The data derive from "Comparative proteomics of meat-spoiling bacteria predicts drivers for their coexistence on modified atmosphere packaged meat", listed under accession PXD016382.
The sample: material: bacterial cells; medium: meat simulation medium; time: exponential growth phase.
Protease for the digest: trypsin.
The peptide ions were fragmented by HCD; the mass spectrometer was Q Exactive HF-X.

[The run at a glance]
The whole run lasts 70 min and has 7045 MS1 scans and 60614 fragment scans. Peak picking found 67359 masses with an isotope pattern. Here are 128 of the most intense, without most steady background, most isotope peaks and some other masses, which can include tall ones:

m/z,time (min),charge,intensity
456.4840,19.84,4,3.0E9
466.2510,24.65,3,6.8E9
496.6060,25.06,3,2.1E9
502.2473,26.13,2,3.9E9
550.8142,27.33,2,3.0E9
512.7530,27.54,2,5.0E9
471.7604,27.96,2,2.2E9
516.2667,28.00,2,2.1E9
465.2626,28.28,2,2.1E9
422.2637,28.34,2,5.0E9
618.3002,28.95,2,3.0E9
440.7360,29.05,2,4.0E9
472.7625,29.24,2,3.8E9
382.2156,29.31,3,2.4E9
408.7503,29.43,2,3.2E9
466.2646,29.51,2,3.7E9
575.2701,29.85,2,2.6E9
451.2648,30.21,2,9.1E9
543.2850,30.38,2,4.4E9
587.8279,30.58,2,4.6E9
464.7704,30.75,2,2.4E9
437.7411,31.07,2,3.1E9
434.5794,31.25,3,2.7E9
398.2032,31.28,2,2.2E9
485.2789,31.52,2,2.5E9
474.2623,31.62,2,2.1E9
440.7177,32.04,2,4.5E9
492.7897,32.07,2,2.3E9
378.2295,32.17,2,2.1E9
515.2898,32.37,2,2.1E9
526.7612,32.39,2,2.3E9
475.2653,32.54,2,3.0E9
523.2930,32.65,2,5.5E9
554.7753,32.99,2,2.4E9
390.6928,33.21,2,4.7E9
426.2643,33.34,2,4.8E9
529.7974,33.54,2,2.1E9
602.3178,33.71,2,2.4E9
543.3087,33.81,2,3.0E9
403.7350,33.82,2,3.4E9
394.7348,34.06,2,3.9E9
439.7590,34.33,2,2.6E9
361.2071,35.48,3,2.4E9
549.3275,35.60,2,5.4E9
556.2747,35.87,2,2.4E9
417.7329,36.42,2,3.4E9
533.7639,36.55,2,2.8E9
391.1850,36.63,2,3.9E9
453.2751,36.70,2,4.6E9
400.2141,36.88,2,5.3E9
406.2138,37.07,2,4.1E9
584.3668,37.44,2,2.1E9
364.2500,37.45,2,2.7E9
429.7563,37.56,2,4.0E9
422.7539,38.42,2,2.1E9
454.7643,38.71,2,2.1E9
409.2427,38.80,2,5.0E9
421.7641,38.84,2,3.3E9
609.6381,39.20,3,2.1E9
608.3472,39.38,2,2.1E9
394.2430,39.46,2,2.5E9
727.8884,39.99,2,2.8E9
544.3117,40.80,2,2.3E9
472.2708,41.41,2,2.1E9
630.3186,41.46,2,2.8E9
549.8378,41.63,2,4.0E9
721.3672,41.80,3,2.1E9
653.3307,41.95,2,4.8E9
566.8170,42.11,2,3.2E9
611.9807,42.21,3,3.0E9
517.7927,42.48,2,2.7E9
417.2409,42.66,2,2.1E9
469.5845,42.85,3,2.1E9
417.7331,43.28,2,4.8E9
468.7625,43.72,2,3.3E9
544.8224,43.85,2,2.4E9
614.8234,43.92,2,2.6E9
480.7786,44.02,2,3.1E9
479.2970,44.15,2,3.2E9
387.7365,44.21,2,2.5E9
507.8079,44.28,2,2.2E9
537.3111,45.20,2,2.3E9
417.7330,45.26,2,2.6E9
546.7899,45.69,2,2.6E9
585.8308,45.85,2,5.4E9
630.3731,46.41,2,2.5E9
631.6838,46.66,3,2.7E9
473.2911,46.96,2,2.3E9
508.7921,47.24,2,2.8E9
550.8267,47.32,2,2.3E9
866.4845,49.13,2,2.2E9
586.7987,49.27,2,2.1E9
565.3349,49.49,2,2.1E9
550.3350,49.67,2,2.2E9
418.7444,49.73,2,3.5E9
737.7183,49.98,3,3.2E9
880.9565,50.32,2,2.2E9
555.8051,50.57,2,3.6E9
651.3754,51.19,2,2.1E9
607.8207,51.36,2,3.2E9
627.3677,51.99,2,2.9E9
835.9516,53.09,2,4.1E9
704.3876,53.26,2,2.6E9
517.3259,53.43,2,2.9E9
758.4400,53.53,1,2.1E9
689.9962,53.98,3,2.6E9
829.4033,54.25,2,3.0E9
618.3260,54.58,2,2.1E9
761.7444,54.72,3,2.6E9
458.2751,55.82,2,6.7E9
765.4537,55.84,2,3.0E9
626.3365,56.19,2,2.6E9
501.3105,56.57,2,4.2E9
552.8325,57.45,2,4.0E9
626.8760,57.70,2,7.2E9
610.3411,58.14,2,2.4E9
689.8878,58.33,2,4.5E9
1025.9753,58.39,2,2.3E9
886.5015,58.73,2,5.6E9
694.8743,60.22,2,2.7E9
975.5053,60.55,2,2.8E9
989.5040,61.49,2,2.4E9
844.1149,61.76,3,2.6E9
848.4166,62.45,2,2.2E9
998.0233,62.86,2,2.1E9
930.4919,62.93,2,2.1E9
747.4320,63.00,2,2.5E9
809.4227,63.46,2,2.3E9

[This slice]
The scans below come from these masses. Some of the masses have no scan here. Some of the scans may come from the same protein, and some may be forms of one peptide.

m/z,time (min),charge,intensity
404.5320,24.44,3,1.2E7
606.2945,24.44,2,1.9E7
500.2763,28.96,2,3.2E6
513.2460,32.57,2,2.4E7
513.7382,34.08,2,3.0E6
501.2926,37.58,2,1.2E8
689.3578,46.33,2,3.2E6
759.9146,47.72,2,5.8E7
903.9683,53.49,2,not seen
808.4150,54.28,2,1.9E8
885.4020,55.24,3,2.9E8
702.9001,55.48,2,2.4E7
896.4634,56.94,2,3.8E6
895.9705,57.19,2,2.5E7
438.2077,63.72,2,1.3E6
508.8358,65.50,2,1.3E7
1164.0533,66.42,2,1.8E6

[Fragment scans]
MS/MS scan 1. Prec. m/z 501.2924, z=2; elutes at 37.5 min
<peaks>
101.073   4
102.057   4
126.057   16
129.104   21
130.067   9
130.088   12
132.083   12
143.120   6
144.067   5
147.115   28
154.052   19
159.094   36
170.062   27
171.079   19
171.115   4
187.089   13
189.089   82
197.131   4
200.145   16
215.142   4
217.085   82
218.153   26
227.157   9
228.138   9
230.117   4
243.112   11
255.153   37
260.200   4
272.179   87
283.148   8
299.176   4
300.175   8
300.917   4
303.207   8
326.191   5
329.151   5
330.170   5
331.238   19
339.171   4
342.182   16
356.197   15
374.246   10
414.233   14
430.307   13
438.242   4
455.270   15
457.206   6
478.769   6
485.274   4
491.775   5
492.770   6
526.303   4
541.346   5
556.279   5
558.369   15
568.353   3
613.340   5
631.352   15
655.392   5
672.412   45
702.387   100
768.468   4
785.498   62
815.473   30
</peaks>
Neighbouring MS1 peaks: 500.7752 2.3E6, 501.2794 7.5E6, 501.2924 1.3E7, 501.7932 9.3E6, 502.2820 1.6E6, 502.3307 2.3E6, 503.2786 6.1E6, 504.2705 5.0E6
ID: SELNQVIAK (firm)
Matched peaks: a2 = 189.089; b2 = 217.085; y7 = 785.498; y6 = 672.412; y1 = 147.115; y2 = 218.153; y1-18 = 129.104; y3 = 331.238; int(NQV) = 342.182; int(LNQV) = 455.270; int(LNQ) = 356.197; y5 = 558.369; y4 = 430.307; y1-17 = 130.088; y5-17 = 541.346; b3 = 330.170; y6-17 = 655.392; E immonium = 102.057; Q immonium = 101.073; y7-17 = 768.468
Likely interfering peptide: WIAEQAGVK [z=2] - b2 = 300.175; y3 = 303.207; y4 = 374.246; y6 = 631.352; y7 = 702.387; y8 = 815.473

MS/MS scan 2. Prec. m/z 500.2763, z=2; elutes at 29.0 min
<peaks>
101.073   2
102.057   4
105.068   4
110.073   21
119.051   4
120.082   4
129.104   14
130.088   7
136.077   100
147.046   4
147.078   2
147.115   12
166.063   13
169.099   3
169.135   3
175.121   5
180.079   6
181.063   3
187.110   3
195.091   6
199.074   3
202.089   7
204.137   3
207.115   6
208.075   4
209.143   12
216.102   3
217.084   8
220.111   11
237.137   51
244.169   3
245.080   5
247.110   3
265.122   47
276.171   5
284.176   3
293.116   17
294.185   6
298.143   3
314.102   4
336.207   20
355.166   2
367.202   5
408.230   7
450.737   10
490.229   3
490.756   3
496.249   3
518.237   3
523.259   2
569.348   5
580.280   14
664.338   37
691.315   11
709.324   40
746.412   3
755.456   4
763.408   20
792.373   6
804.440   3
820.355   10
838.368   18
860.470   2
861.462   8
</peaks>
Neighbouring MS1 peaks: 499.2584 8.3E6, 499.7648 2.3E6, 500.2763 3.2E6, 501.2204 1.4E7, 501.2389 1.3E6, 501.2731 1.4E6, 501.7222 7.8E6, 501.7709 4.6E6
ID: VHVPAEGYK (good)
Matched peaks: Y immonium = 136.077; b2 = 237.137; y6 = 664.338; H immonium = 110.073; y7 = 763.408; b3 = 336.207; y1-18 = 129.104; a2 = 209.143; y1 = 147.115; y8^2+ = 450.737; y1-17 = 130.088; y3 = 367.202; E immonium = 102.057; int(PA) = 169.099; y4 = 496.249; int(PAE) = 298.143; int(PAEG) = 355.166

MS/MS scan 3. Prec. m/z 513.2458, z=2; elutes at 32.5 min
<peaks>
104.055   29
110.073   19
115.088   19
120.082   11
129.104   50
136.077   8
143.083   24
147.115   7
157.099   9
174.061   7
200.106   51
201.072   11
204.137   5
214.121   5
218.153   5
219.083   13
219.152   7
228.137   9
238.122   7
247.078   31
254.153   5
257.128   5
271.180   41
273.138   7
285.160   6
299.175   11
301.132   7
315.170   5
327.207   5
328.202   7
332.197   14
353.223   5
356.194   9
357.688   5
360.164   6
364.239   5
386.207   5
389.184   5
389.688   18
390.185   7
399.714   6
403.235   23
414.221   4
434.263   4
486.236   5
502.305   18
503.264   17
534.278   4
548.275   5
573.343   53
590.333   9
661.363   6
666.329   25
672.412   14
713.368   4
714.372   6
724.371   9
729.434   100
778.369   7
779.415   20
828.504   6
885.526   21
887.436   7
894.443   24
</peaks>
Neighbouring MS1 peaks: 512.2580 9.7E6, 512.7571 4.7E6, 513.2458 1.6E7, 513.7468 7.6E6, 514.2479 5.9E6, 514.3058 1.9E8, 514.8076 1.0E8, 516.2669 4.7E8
ID: MDLYNNQK (firm)
Matched peaks: y1-18 = 129.104; b2 = 247.078; M immonium = 104.055; y5 = 666.329; y7 = 894.443; y6 = 779.415; y4 = 503.264; a2 = 219.083; Y immonium = 136.077; y1 = 147.115; b3 = 360.164; y4-17 = 486.236

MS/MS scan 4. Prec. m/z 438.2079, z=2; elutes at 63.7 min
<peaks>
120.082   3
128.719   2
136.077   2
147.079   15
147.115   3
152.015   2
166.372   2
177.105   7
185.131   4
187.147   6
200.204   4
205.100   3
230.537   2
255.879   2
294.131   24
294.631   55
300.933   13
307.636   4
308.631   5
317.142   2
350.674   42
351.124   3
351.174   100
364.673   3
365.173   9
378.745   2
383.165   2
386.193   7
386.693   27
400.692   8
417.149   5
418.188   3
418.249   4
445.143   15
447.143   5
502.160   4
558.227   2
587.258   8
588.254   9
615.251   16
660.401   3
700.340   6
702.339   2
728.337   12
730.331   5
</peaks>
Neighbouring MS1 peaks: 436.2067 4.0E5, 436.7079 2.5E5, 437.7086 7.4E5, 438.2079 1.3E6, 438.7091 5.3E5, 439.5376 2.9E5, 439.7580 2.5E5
ID: not identified

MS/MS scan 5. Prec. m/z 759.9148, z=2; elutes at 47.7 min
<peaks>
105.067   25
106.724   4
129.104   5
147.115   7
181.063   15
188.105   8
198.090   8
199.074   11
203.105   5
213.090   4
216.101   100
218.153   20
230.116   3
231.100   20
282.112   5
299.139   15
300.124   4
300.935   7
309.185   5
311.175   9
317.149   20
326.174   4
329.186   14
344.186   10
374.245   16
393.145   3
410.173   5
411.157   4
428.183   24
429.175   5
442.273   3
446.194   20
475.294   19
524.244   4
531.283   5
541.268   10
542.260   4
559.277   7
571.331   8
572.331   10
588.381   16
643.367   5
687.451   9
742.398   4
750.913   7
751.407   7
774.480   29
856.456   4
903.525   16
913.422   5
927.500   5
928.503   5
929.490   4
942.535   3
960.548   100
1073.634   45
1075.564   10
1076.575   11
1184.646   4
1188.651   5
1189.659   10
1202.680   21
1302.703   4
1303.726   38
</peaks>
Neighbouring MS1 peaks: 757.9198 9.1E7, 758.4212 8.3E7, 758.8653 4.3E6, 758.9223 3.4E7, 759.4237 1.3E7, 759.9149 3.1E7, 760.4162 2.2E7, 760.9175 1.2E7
ID: SQTELGESVLTGVAK (firm)
Matched peaks: y10 = 960.548; b2 = 216.101; y11 = 1073.634; y13 = 1303.726; y8 = 774.480; b4-18 = 428.183; y12 = 1202.680; int(TE) = 231.100; b3 = 317.149; y2 = 218.153; b4 = 446.194; y5 = 475.294; y6 = 588.381; y4 = 374.245; y9 = 903.525; b3-18 = 299.139; int(TGVA) = 329.186; b2-17 = 199.074; b5-18 = 541.268; int(TEL) = 344.186; y7 = 687.451; a2 = 188.105; b2-18 = 198.090; p-17^2+ = 751.407; p-18^2+ = 750.913; b5 = 559.277; y1 = 147.115; int(TE-28) = 203.105; a5 = 531.283; y13-18^2+ = 643.367; y1-18 = 129.104; int(TE-18) = 213.090; b3-17 = 300.124; int(TEL-18) = 326.174; y10-18 = 942.535; int(QT) = 230.116

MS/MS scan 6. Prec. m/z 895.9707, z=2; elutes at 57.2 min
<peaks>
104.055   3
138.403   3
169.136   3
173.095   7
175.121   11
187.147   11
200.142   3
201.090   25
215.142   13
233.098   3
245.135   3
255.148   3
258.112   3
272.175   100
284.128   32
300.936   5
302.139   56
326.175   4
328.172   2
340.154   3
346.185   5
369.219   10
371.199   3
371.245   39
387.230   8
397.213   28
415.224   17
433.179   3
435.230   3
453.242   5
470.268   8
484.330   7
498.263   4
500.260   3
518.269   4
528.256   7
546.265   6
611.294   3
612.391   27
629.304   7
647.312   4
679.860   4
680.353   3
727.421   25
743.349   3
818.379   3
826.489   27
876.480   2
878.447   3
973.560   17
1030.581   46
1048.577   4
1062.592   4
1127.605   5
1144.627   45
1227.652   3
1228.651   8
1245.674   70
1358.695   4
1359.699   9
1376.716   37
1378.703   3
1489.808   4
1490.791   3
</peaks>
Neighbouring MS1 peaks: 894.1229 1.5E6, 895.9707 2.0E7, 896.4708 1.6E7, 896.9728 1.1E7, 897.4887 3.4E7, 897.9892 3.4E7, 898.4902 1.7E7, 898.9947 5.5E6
ID: AETLMTNGFVDQIVPR (firm)
Matched peaks: y2 = 272.175; y11 = 1245.674; b3 = 302.139; y9 = 1030.581; y10 = 1144.627; y3 = 371.245; y12 = 1376.716; b3-18 = 284.128; b4-18 = 397.213; y7 = 826.489; y5 = 612.391; b2 = 201.090; y6 = 727.421; b4 = 415.224; y8 = 973.560; int(TL) = 215.142; y1 = 175.121; int(TL-28) = 187.147; y12-17 = 1359.699; y11-17 = 1228.651; a4 = 387.230; y4 = 484.330; a2 = 173.095; b6-18 = 629.304; b5-18 = 528.256; b5 = 546.265; int(TLM) = 346.185; y10-17 = 1127.605; a5 = 518.269; b6 = 647.312; y13 = 1489.808; y12-18^2+ = 679.860; y12-18 = 1358.695; M immonium = 104.055; y12-17^2+ = 680.353; int(MT) = 233.098; y2-17 = 255.148; b8 = 818.379; b7-18 = 743.349; int(LM) = 245.135; int(TLM-18) = 328.172

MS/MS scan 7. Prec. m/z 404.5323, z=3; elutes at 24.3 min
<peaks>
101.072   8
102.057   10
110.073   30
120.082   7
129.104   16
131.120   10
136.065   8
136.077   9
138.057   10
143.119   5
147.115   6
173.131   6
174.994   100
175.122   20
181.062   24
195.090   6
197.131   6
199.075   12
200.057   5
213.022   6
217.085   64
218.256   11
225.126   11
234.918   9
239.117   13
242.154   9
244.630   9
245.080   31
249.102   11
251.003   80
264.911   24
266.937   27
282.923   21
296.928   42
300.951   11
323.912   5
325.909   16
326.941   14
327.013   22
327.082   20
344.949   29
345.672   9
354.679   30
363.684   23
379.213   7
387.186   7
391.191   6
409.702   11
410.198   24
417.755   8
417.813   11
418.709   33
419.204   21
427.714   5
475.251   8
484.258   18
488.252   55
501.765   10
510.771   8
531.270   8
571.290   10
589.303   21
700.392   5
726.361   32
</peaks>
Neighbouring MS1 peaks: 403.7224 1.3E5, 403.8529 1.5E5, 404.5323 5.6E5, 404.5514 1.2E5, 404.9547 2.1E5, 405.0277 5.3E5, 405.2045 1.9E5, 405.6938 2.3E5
ID: DELQHTPSER (firm)
Matched peaks: a2 = 217.085; y4 = 488.252; y7-18^2+ = 418.709; y6 = 726.361; b2 = 245.080; H immonium = 110.073; y6-18^2+ = 354.679; y6^2+ = 363.684; y7-17^2+ = 419.204; y5 = 589.303; y1 = 175.122; y8^2+ = 484.258; y5-18 = 571.290; E immonium = 102.057; y4^2+ = 244.630; Q immonium = 101.072; y8-18^2+ = 475.251; int(LQH) = 379.213; y7^2+ = 427.714

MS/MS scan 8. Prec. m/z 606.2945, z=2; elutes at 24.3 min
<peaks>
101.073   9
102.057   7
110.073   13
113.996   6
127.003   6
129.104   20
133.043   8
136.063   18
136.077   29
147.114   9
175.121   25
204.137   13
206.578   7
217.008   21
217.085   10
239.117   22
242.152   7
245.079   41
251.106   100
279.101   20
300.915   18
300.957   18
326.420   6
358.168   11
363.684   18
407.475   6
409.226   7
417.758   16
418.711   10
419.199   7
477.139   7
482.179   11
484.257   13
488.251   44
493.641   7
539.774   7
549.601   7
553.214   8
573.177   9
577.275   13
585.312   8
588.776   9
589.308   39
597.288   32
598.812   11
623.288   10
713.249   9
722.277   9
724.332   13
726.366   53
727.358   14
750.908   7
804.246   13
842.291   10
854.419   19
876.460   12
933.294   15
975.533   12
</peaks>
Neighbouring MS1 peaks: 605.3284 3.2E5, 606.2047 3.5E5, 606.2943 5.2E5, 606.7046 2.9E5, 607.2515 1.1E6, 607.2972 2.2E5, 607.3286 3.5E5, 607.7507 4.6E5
Same neutral mass as scan 7, in a different charge state and at about the same time. Shared peaks include that scan's b2, y1, y4, y5, y6, y6^2+ and y8^2+.
ID: DELQHTPSER (firm)
Matched peaks: y6 = 726.366; y4 = 488.251; b2 = 245.079; y5 = 589.308; p-18^2+ = 597.288; y1 = 175.121; y7 = 854.419; y6^2+ = 363.684; b6 = 724.332; H immonium = 110.073; y8^2+ = 484.257; b3 = 358.168; b5 = 623.288; a2 = 217.085; y7-18^2+ = 418.711; Q immonium = 101.073; y7-17^2+ = 419.199; E immonium = 102.057; y9-18^2+ = 539.774

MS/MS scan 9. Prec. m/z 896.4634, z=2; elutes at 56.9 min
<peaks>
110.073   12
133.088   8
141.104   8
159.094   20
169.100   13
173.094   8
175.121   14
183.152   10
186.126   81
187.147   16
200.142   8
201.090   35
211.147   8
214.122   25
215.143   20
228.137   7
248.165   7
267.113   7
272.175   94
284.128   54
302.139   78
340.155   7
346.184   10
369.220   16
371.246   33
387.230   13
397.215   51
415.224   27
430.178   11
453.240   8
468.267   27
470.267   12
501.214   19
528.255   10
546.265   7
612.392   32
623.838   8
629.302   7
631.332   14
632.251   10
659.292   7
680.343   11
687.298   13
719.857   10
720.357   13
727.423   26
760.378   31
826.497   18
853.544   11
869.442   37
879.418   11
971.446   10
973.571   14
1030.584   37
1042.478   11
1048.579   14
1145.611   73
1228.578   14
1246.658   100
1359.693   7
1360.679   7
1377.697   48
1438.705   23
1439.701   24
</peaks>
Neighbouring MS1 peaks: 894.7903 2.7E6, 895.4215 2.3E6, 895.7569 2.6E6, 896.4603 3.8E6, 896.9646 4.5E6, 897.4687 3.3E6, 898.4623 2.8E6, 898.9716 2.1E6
Compared with scan 6, the neutral mass is about 0.99 Da heavier. Recurring here: that scan's b5, y1, y2, y3, y5, y6, y7 and y9. Moved by the same mass: that scan's y10 to 1145.611, y11 to 1246.658, y12 to 1377.697.
ID: AETLMTN[Deamidated]GFVDQIVPR (firm)
Matched peaks: y11 = 1246.658; y2 = 272.175; b3 = 302.139; y10 = 1145.611; b3-18 = 284.128; b4-18 = 397.215; y12 = 1377.697; y9 = 1030.584; b2 = 201.090; y3 = 371.246; y5 = 612.392; b4 = 415.224; y6 = 727.423; int(TL) = 215.143; y7 = 826.497; int(TL-28) = 187.147; y1 = 175.121; a4 = 387.230; y12-18^2+ = 680.343; b5-18 = 528.255; int(TLM) = 346.184; a2 = 173.094; y11^2+ = 623.838; b5 = 546.265; b6-18 = 629.302; y12-18 = 1359.693; y12-17 = 1360.679

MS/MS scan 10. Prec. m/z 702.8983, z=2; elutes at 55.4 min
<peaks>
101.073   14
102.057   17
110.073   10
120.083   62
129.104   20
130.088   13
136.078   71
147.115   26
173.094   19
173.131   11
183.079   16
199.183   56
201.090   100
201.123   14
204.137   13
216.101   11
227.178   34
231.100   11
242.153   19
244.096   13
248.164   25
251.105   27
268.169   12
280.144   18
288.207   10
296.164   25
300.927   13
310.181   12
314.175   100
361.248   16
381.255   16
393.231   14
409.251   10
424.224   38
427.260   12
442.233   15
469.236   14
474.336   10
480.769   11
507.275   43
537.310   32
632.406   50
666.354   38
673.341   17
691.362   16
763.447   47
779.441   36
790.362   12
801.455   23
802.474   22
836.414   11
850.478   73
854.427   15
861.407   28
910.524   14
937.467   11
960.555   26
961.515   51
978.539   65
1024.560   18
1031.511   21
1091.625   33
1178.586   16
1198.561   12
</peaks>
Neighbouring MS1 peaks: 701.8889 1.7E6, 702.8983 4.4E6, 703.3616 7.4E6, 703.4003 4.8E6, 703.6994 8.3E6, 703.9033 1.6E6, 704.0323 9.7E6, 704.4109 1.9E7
ID: EALIQAIEINYK (firm)
Matched peaks: b3 = 314.175; b2 = 201.090; y7 = 850.478; Y immonium = 136.078; y8 = 978.539; int(LI-28) = 199.183; y8-17 = 961.515; y5 = 666.354; y3 = 424.224; y6 = 779.441; int(LI) = 227.178; y9 = 1091.625; y4 = 537.310; y1 = 147.115; b3-18 = 296.164; y1-18 = 129.104; a2 = 173.094; int(IQ) = 242.153; a1 = 102.057; b2-18 = 183.079; int(QAIE) = 442.233; Q immonium = 101.073; y1-17 = 130.088; y2 = 310.181; b4 = 427.260; y8-18^2+ = 480.769; b4-18 = 409.251
Likely interfering peptide: AAHLNPSYTENFMGTLLTK [z=3] - y2 = 248.164; b3 = 280.144; y3 = 361.248; b4 = 393.231; y4 = 474.336; b5 = 507.275; y6 = 632.406; b7 = 691.362; y7 = 763.447; b8 = 854.427; y8 = 910.524; y9 = 1024.560; b11 = 1198.561

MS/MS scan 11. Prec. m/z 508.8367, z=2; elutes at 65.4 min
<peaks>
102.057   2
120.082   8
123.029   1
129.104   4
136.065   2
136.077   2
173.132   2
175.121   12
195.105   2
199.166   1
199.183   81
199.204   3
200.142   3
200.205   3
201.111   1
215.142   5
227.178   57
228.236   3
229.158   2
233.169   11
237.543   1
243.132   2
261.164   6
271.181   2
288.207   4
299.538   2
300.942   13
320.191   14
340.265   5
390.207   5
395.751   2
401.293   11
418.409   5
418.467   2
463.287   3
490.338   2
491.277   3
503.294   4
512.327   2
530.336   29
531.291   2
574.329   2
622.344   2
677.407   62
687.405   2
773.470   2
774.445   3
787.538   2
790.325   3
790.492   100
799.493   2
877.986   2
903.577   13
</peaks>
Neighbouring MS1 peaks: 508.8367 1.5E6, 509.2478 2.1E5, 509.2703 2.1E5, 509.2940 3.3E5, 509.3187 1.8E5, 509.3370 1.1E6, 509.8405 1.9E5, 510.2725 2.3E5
ID: LLLFEILR (firm)
Matched peaks: y6 = 790.492; a2 = 199.183; y5 = 677.407; b2 = 227.178; y4 = 530.336; y7 = 903.577; y1 = 175.121; int(LF-28) = 233.169; y3 = 401.293; F immonium = 120.082; int(LF) = 261.164; b3 = 340.265; int(LFE) = 390.207; int(LLFE) = 503.294; y2 = 288.207; y6^2+ = 395.751; y6-17 = 773.470; y2-17 = 271.181; y4-18 = 512.327; E immonium = 102.057

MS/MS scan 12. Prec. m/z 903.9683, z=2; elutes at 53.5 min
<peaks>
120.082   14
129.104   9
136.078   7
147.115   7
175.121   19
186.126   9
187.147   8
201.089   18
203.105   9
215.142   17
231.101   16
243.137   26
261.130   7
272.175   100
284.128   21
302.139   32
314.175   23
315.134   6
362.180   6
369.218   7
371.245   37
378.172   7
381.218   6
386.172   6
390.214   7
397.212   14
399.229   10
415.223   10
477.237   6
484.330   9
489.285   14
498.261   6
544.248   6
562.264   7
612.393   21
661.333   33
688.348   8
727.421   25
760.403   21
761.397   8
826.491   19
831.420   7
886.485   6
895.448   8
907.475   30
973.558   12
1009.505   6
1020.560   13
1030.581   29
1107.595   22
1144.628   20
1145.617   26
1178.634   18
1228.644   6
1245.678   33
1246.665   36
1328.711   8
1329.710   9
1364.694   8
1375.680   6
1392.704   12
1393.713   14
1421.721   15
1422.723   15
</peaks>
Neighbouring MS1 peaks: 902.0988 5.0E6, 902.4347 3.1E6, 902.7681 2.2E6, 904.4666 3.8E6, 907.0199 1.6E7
Relative to scan 6, the neutral mass is about 16.00 Da heavier. The peaks in common include scan 6's y4, y5, y6, y7, y8, y9, y10 and y11. Moved by the same mass: that scan's b5 to 562.264, y12 to 1392.704.
ID: AETLM[Oxidation]TNGFVDQIVPR (firm)
Matched peaks: y2 = 272.175; y3 = 371.245; y11 = 1245.678; b3 = 302.139; y9 = 1030.581; y6 = 727.421; b3-18 = 284.128; y5 = 612.393; y10 = 1144.628; y7 = 826.491; y1 = 175.121; b2 = 201.089; int(TL) = 215.142; int(ET) = 231.101; y12 M+1 = 1393.713; F immonium = 120.082; b4-18 = 397.212; y12 = 1392.704; y8 = 973.558; b4 = 415.223; y12-64 M+1 = 1329.710; y4 = 484.330; int(ET-28) = 203.105; y12-64 = 1328.711; y12-17^2+ = 688.348; int(TL-28) = 187.147; p-17^2+ = 895.448; int(LM[Oxidation]) = 261.130; b5 = 562.264; int(TLM[Oxidation]) = 362.180; b5-18 = 544.248; y12-17 = 1375.680; b5-64 = 498.261; y11-17 = 1228.644
Likely interfering peptide: IEAAGGEASLFVGDVQSR [z=2] - b2 = 243.137; b3 = 314.175; y3 = 390.214; y4 = 489.285; y6 = 661.333; y7 = 760.403; y8 = 907.475; y9 = 1020.560; y10 = 1107.595; y11 = 1178.634; y13 = 1364.694; y14 = 1421.721

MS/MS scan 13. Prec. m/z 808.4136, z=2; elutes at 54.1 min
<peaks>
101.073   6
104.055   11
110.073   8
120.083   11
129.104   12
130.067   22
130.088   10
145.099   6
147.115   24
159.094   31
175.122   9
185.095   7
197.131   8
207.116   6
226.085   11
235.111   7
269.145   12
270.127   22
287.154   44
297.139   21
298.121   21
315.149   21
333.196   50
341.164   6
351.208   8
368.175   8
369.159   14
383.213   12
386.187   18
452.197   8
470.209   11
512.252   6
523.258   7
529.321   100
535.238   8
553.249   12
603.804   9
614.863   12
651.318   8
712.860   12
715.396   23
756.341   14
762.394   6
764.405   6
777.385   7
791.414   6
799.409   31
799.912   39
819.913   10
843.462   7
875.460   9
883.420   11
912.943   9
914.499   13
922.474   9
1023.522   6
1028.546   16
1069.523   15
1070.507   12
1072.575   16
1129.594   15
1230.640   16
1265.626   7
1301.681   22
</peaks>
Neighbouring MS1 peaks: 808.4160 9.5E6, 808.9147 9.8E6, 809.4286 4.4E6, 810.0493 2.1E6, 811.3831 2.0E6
ID: QWATTNAQWPVWK (firm)
Matched peaks: y4 = 529.321; y2 = 333.196; a2 = 287.154; p-18^2+ M+1 = 799.912; W immonium = 159.094; p-18^2+ = 799.409; y1 = 147.115; y5 = 715.396; y11 = 1301.681; b2-18 = 297.139; b2-17 = 298.121; b2 = 315.149; b3 = 386.187; y10 = 1230.640; y8 = 1028.546; y9 = 1129.594; b3-17 = 369.159; b7-17 = 756.341; y7 = 914.499; y1-18 = 129.104; int(WPV) = 383.213; b4-17 = 470.209; b8-18 = 883.420; y1-17 = 130.088; b3-18 = 368.175; int(PV) = 197.131; y6 = 843.462; b11-18 = 1265.626; a1 = 101.073

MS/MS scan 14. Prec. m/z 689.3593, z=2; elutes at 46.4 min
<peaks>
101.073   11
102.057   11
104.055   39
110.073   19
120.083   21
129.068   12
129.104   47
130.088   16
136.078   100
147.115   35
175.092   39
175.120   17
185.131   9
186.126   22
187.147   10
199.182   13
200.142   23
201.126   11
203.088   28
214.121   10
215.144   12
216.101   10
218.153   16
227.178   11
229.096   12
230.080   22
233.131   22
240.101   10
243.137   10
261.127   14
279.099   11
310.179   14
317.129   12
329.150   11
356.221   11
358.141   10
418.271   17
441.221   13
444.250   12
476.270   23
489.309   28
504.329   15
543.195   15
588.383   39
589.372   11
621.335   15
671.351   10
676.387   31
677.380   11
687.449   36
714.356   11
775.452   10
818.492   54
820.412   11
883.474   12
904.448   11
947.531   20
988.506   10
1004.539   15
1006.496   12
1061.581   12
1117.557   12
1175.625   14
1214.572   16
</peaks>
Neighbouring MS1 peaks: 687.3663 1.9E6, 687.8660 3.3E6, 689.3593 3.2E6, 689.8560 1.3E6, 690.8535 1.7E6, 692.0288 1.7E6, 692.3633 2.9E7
ID: MANNEMVVASLAK (firm)
Matched peaks: y8 = 818.492; y1-18 = 129.104; M immonium = 104.055; y6 = 588.383; a2 = 175.092; y7 = 687.449; y1 = 147.115; y5 = 489.309; b2 = 203.088; y2-18 = 200.142; y9 = 947.531; y4 = 418.271; b12-17 = 1214.572; y1-17 = 130.088; y2 = 218.153; b5-17 = 543.195; y11 = 1175.625; b3 = 317.129; y10 = 1061.581; y2-17 = 201.126; E immonium = 102.057; int(NNE) = 358.141

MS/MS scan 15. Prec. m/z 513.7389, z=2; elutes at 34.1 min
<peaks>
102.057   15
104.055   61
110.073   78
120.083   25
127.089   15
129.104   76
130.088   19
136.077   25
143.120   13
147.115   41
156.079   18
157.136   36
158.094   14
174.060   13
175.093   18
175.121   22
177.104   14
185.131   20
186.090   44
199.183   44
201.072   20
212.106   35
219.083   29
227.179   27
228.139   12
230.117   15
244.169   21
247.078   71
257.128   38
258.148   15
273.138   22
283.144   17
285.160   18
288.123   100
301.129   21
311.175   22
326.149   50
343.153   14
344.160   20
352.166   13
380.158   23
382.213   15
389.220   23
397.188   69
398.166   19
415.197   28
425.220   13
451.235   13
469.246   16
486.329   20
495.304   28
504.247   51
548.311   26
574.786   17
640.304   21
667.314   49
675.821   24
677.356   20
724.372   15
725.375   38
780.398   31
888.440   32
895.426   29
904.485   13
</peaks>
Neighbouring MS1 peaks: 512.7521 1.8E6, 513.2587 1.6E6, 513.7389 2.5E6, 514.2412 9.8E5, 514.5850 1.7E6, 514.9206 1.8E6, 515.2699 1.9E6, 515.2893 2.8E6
Against scan 3, the neutral mass is about 0.99 Da heavier. Shared peaks include scan 3's b2 and y1. Moved by the same mass: that scan's y4 to 504.247, y5 to 667.314, y6 to 780.398, y7 to 895.426.
ID: MDLYN[Deamidated]NQK (good)
Matched peaks: y1-18 = 129.104; b2 = 247.078; M immonium = 104.055; y4 = 504.247; y5 = 667.314; y1 = 147.115; y6 = 780.398; y7 = 895.426; a2 = 219.083; Y immonium = 136.077; y3 = 389.220; y1-17 = 130.088; y2-17 = 258.148

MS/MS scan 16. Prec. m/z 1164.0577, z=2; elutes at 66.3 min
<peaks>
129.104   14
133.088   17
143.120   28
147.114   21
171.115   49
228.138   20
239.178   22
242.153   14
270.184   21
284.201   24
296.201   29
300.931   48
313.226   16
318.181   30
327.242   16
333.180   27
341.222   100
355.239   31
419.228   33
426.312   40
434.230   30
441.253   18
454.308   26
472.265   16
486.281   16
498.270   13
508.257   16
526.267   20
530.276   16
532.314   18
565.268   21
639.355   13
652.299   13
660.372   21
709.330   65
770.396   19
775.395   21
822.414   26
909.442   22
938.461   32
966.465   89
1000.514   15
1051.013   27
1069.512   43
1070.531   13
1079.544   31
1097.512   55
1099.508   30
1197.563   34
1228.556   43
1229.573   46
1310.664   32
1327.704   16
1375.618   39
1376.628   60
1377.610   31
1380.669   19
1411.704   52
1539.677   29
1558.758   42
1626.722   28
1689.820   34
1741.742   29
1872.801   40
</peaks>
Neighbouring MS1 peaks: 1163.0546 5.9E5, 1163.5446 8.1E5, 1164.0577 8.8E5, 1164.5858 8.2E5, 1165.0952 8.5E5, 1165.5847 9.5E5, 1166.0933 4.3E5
ID: VALGIMDSYFMMGSLGSMTGEK with an M+2 precursor (firm)
Matched peaks: b4 = 341.222; y10 = 966.465; y7 = 709.330; y13 M+1 = 1376.628; y11 = 1097.512; b2 = 171.115; y12 = 1228.556; a5 = 426.312; y13 = 1375.618; b10-18 = 1079.544; int(ALGI) = 355.239; y4 = 434.230; a2 = 143.120; y3 = 333.180; b5 = 454.308; y8 = 822.414; b3 = 284.201; y9 = 909.442; y5 = 565.268; y1 = 147.114; a4 = 313.226; int(ALG) = 242.153; y1-18 = 129.104; y6 = 652.299

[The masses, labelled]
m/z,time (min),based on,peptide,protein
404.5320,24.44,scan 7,DELQHTPSER,TetR/AcrR family transcriptional regulator (A0A9Q3SXK2)
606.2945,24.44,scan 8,DELQHTPSER,TetR/AcrR family transcriptional regulator (A0A9Q3SXK2)
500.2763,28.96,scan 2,VHVPAEGYK,ClbS/DfsB family four-helix bundle protein (A0A9Q3SY35)
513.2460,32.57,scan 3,MDLYNNQK,accD
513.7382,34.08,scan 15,MDLYN[Deamidated]NQK,accD
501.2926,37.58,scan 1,SELNQVIAK,accD
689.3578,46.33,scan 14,MANNEMVVASLAK,argS
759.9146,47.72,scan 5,SQTELGESVLTGVAK,accD
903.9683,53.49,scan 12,AETLM[Oxidation]TNGFVDQIVPR,accD
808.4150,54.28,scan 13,QWATTNAQWPVWK,ClbS/DfsB family four-helix bundle protein (A0A9Q3SY35)
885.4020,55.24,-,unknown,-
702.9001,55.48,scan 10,EALIQAIEINYK,ClbS/DfsB family four-helix bundle protein (A0A9Q3SY35)
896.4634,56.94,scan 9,AETLMTN[Deamidated]GFVDQIVPR,accD
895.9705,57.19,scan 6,AETLMTNGFVDQIVPR,accD
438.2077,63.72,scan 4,unknown,-
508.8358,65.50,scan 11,LLLFEILR,TetR/AcrR family transcriptional regulator (A0A9Q3SXK2)
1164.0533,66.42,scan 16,VALGIMDSYFMMGSLGSMTGEK with an M+2 precursor,accD

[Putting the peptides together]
- Scans 1, 3, 5, 6, 9, 12, 15 and 16: 5 peptides of Acetyl-coenzyme A carboxylase carboxyl transferase subunit beta (accD, A0A9Q3XSK7). These scans cover residues 1-8, 97-111, 117-138 and 245-269 of its 279 residues.
- Scans 2, 10 and 13: 3 peptides of ClbS/DfsB family four-helix bundle protein (C122C_0904, A0A9Q3SY35). These scans cover residues 8-19, 71-79 and 132-144 of its 172 residues.
- Scans 7, 8 and 11: 2 peptides of TetR/AcrR family transcriptional regulator (KIJ12_04675, A0A9Q3SXK2). These scans cover residues 144-153 and 156-163 of its 197 residues.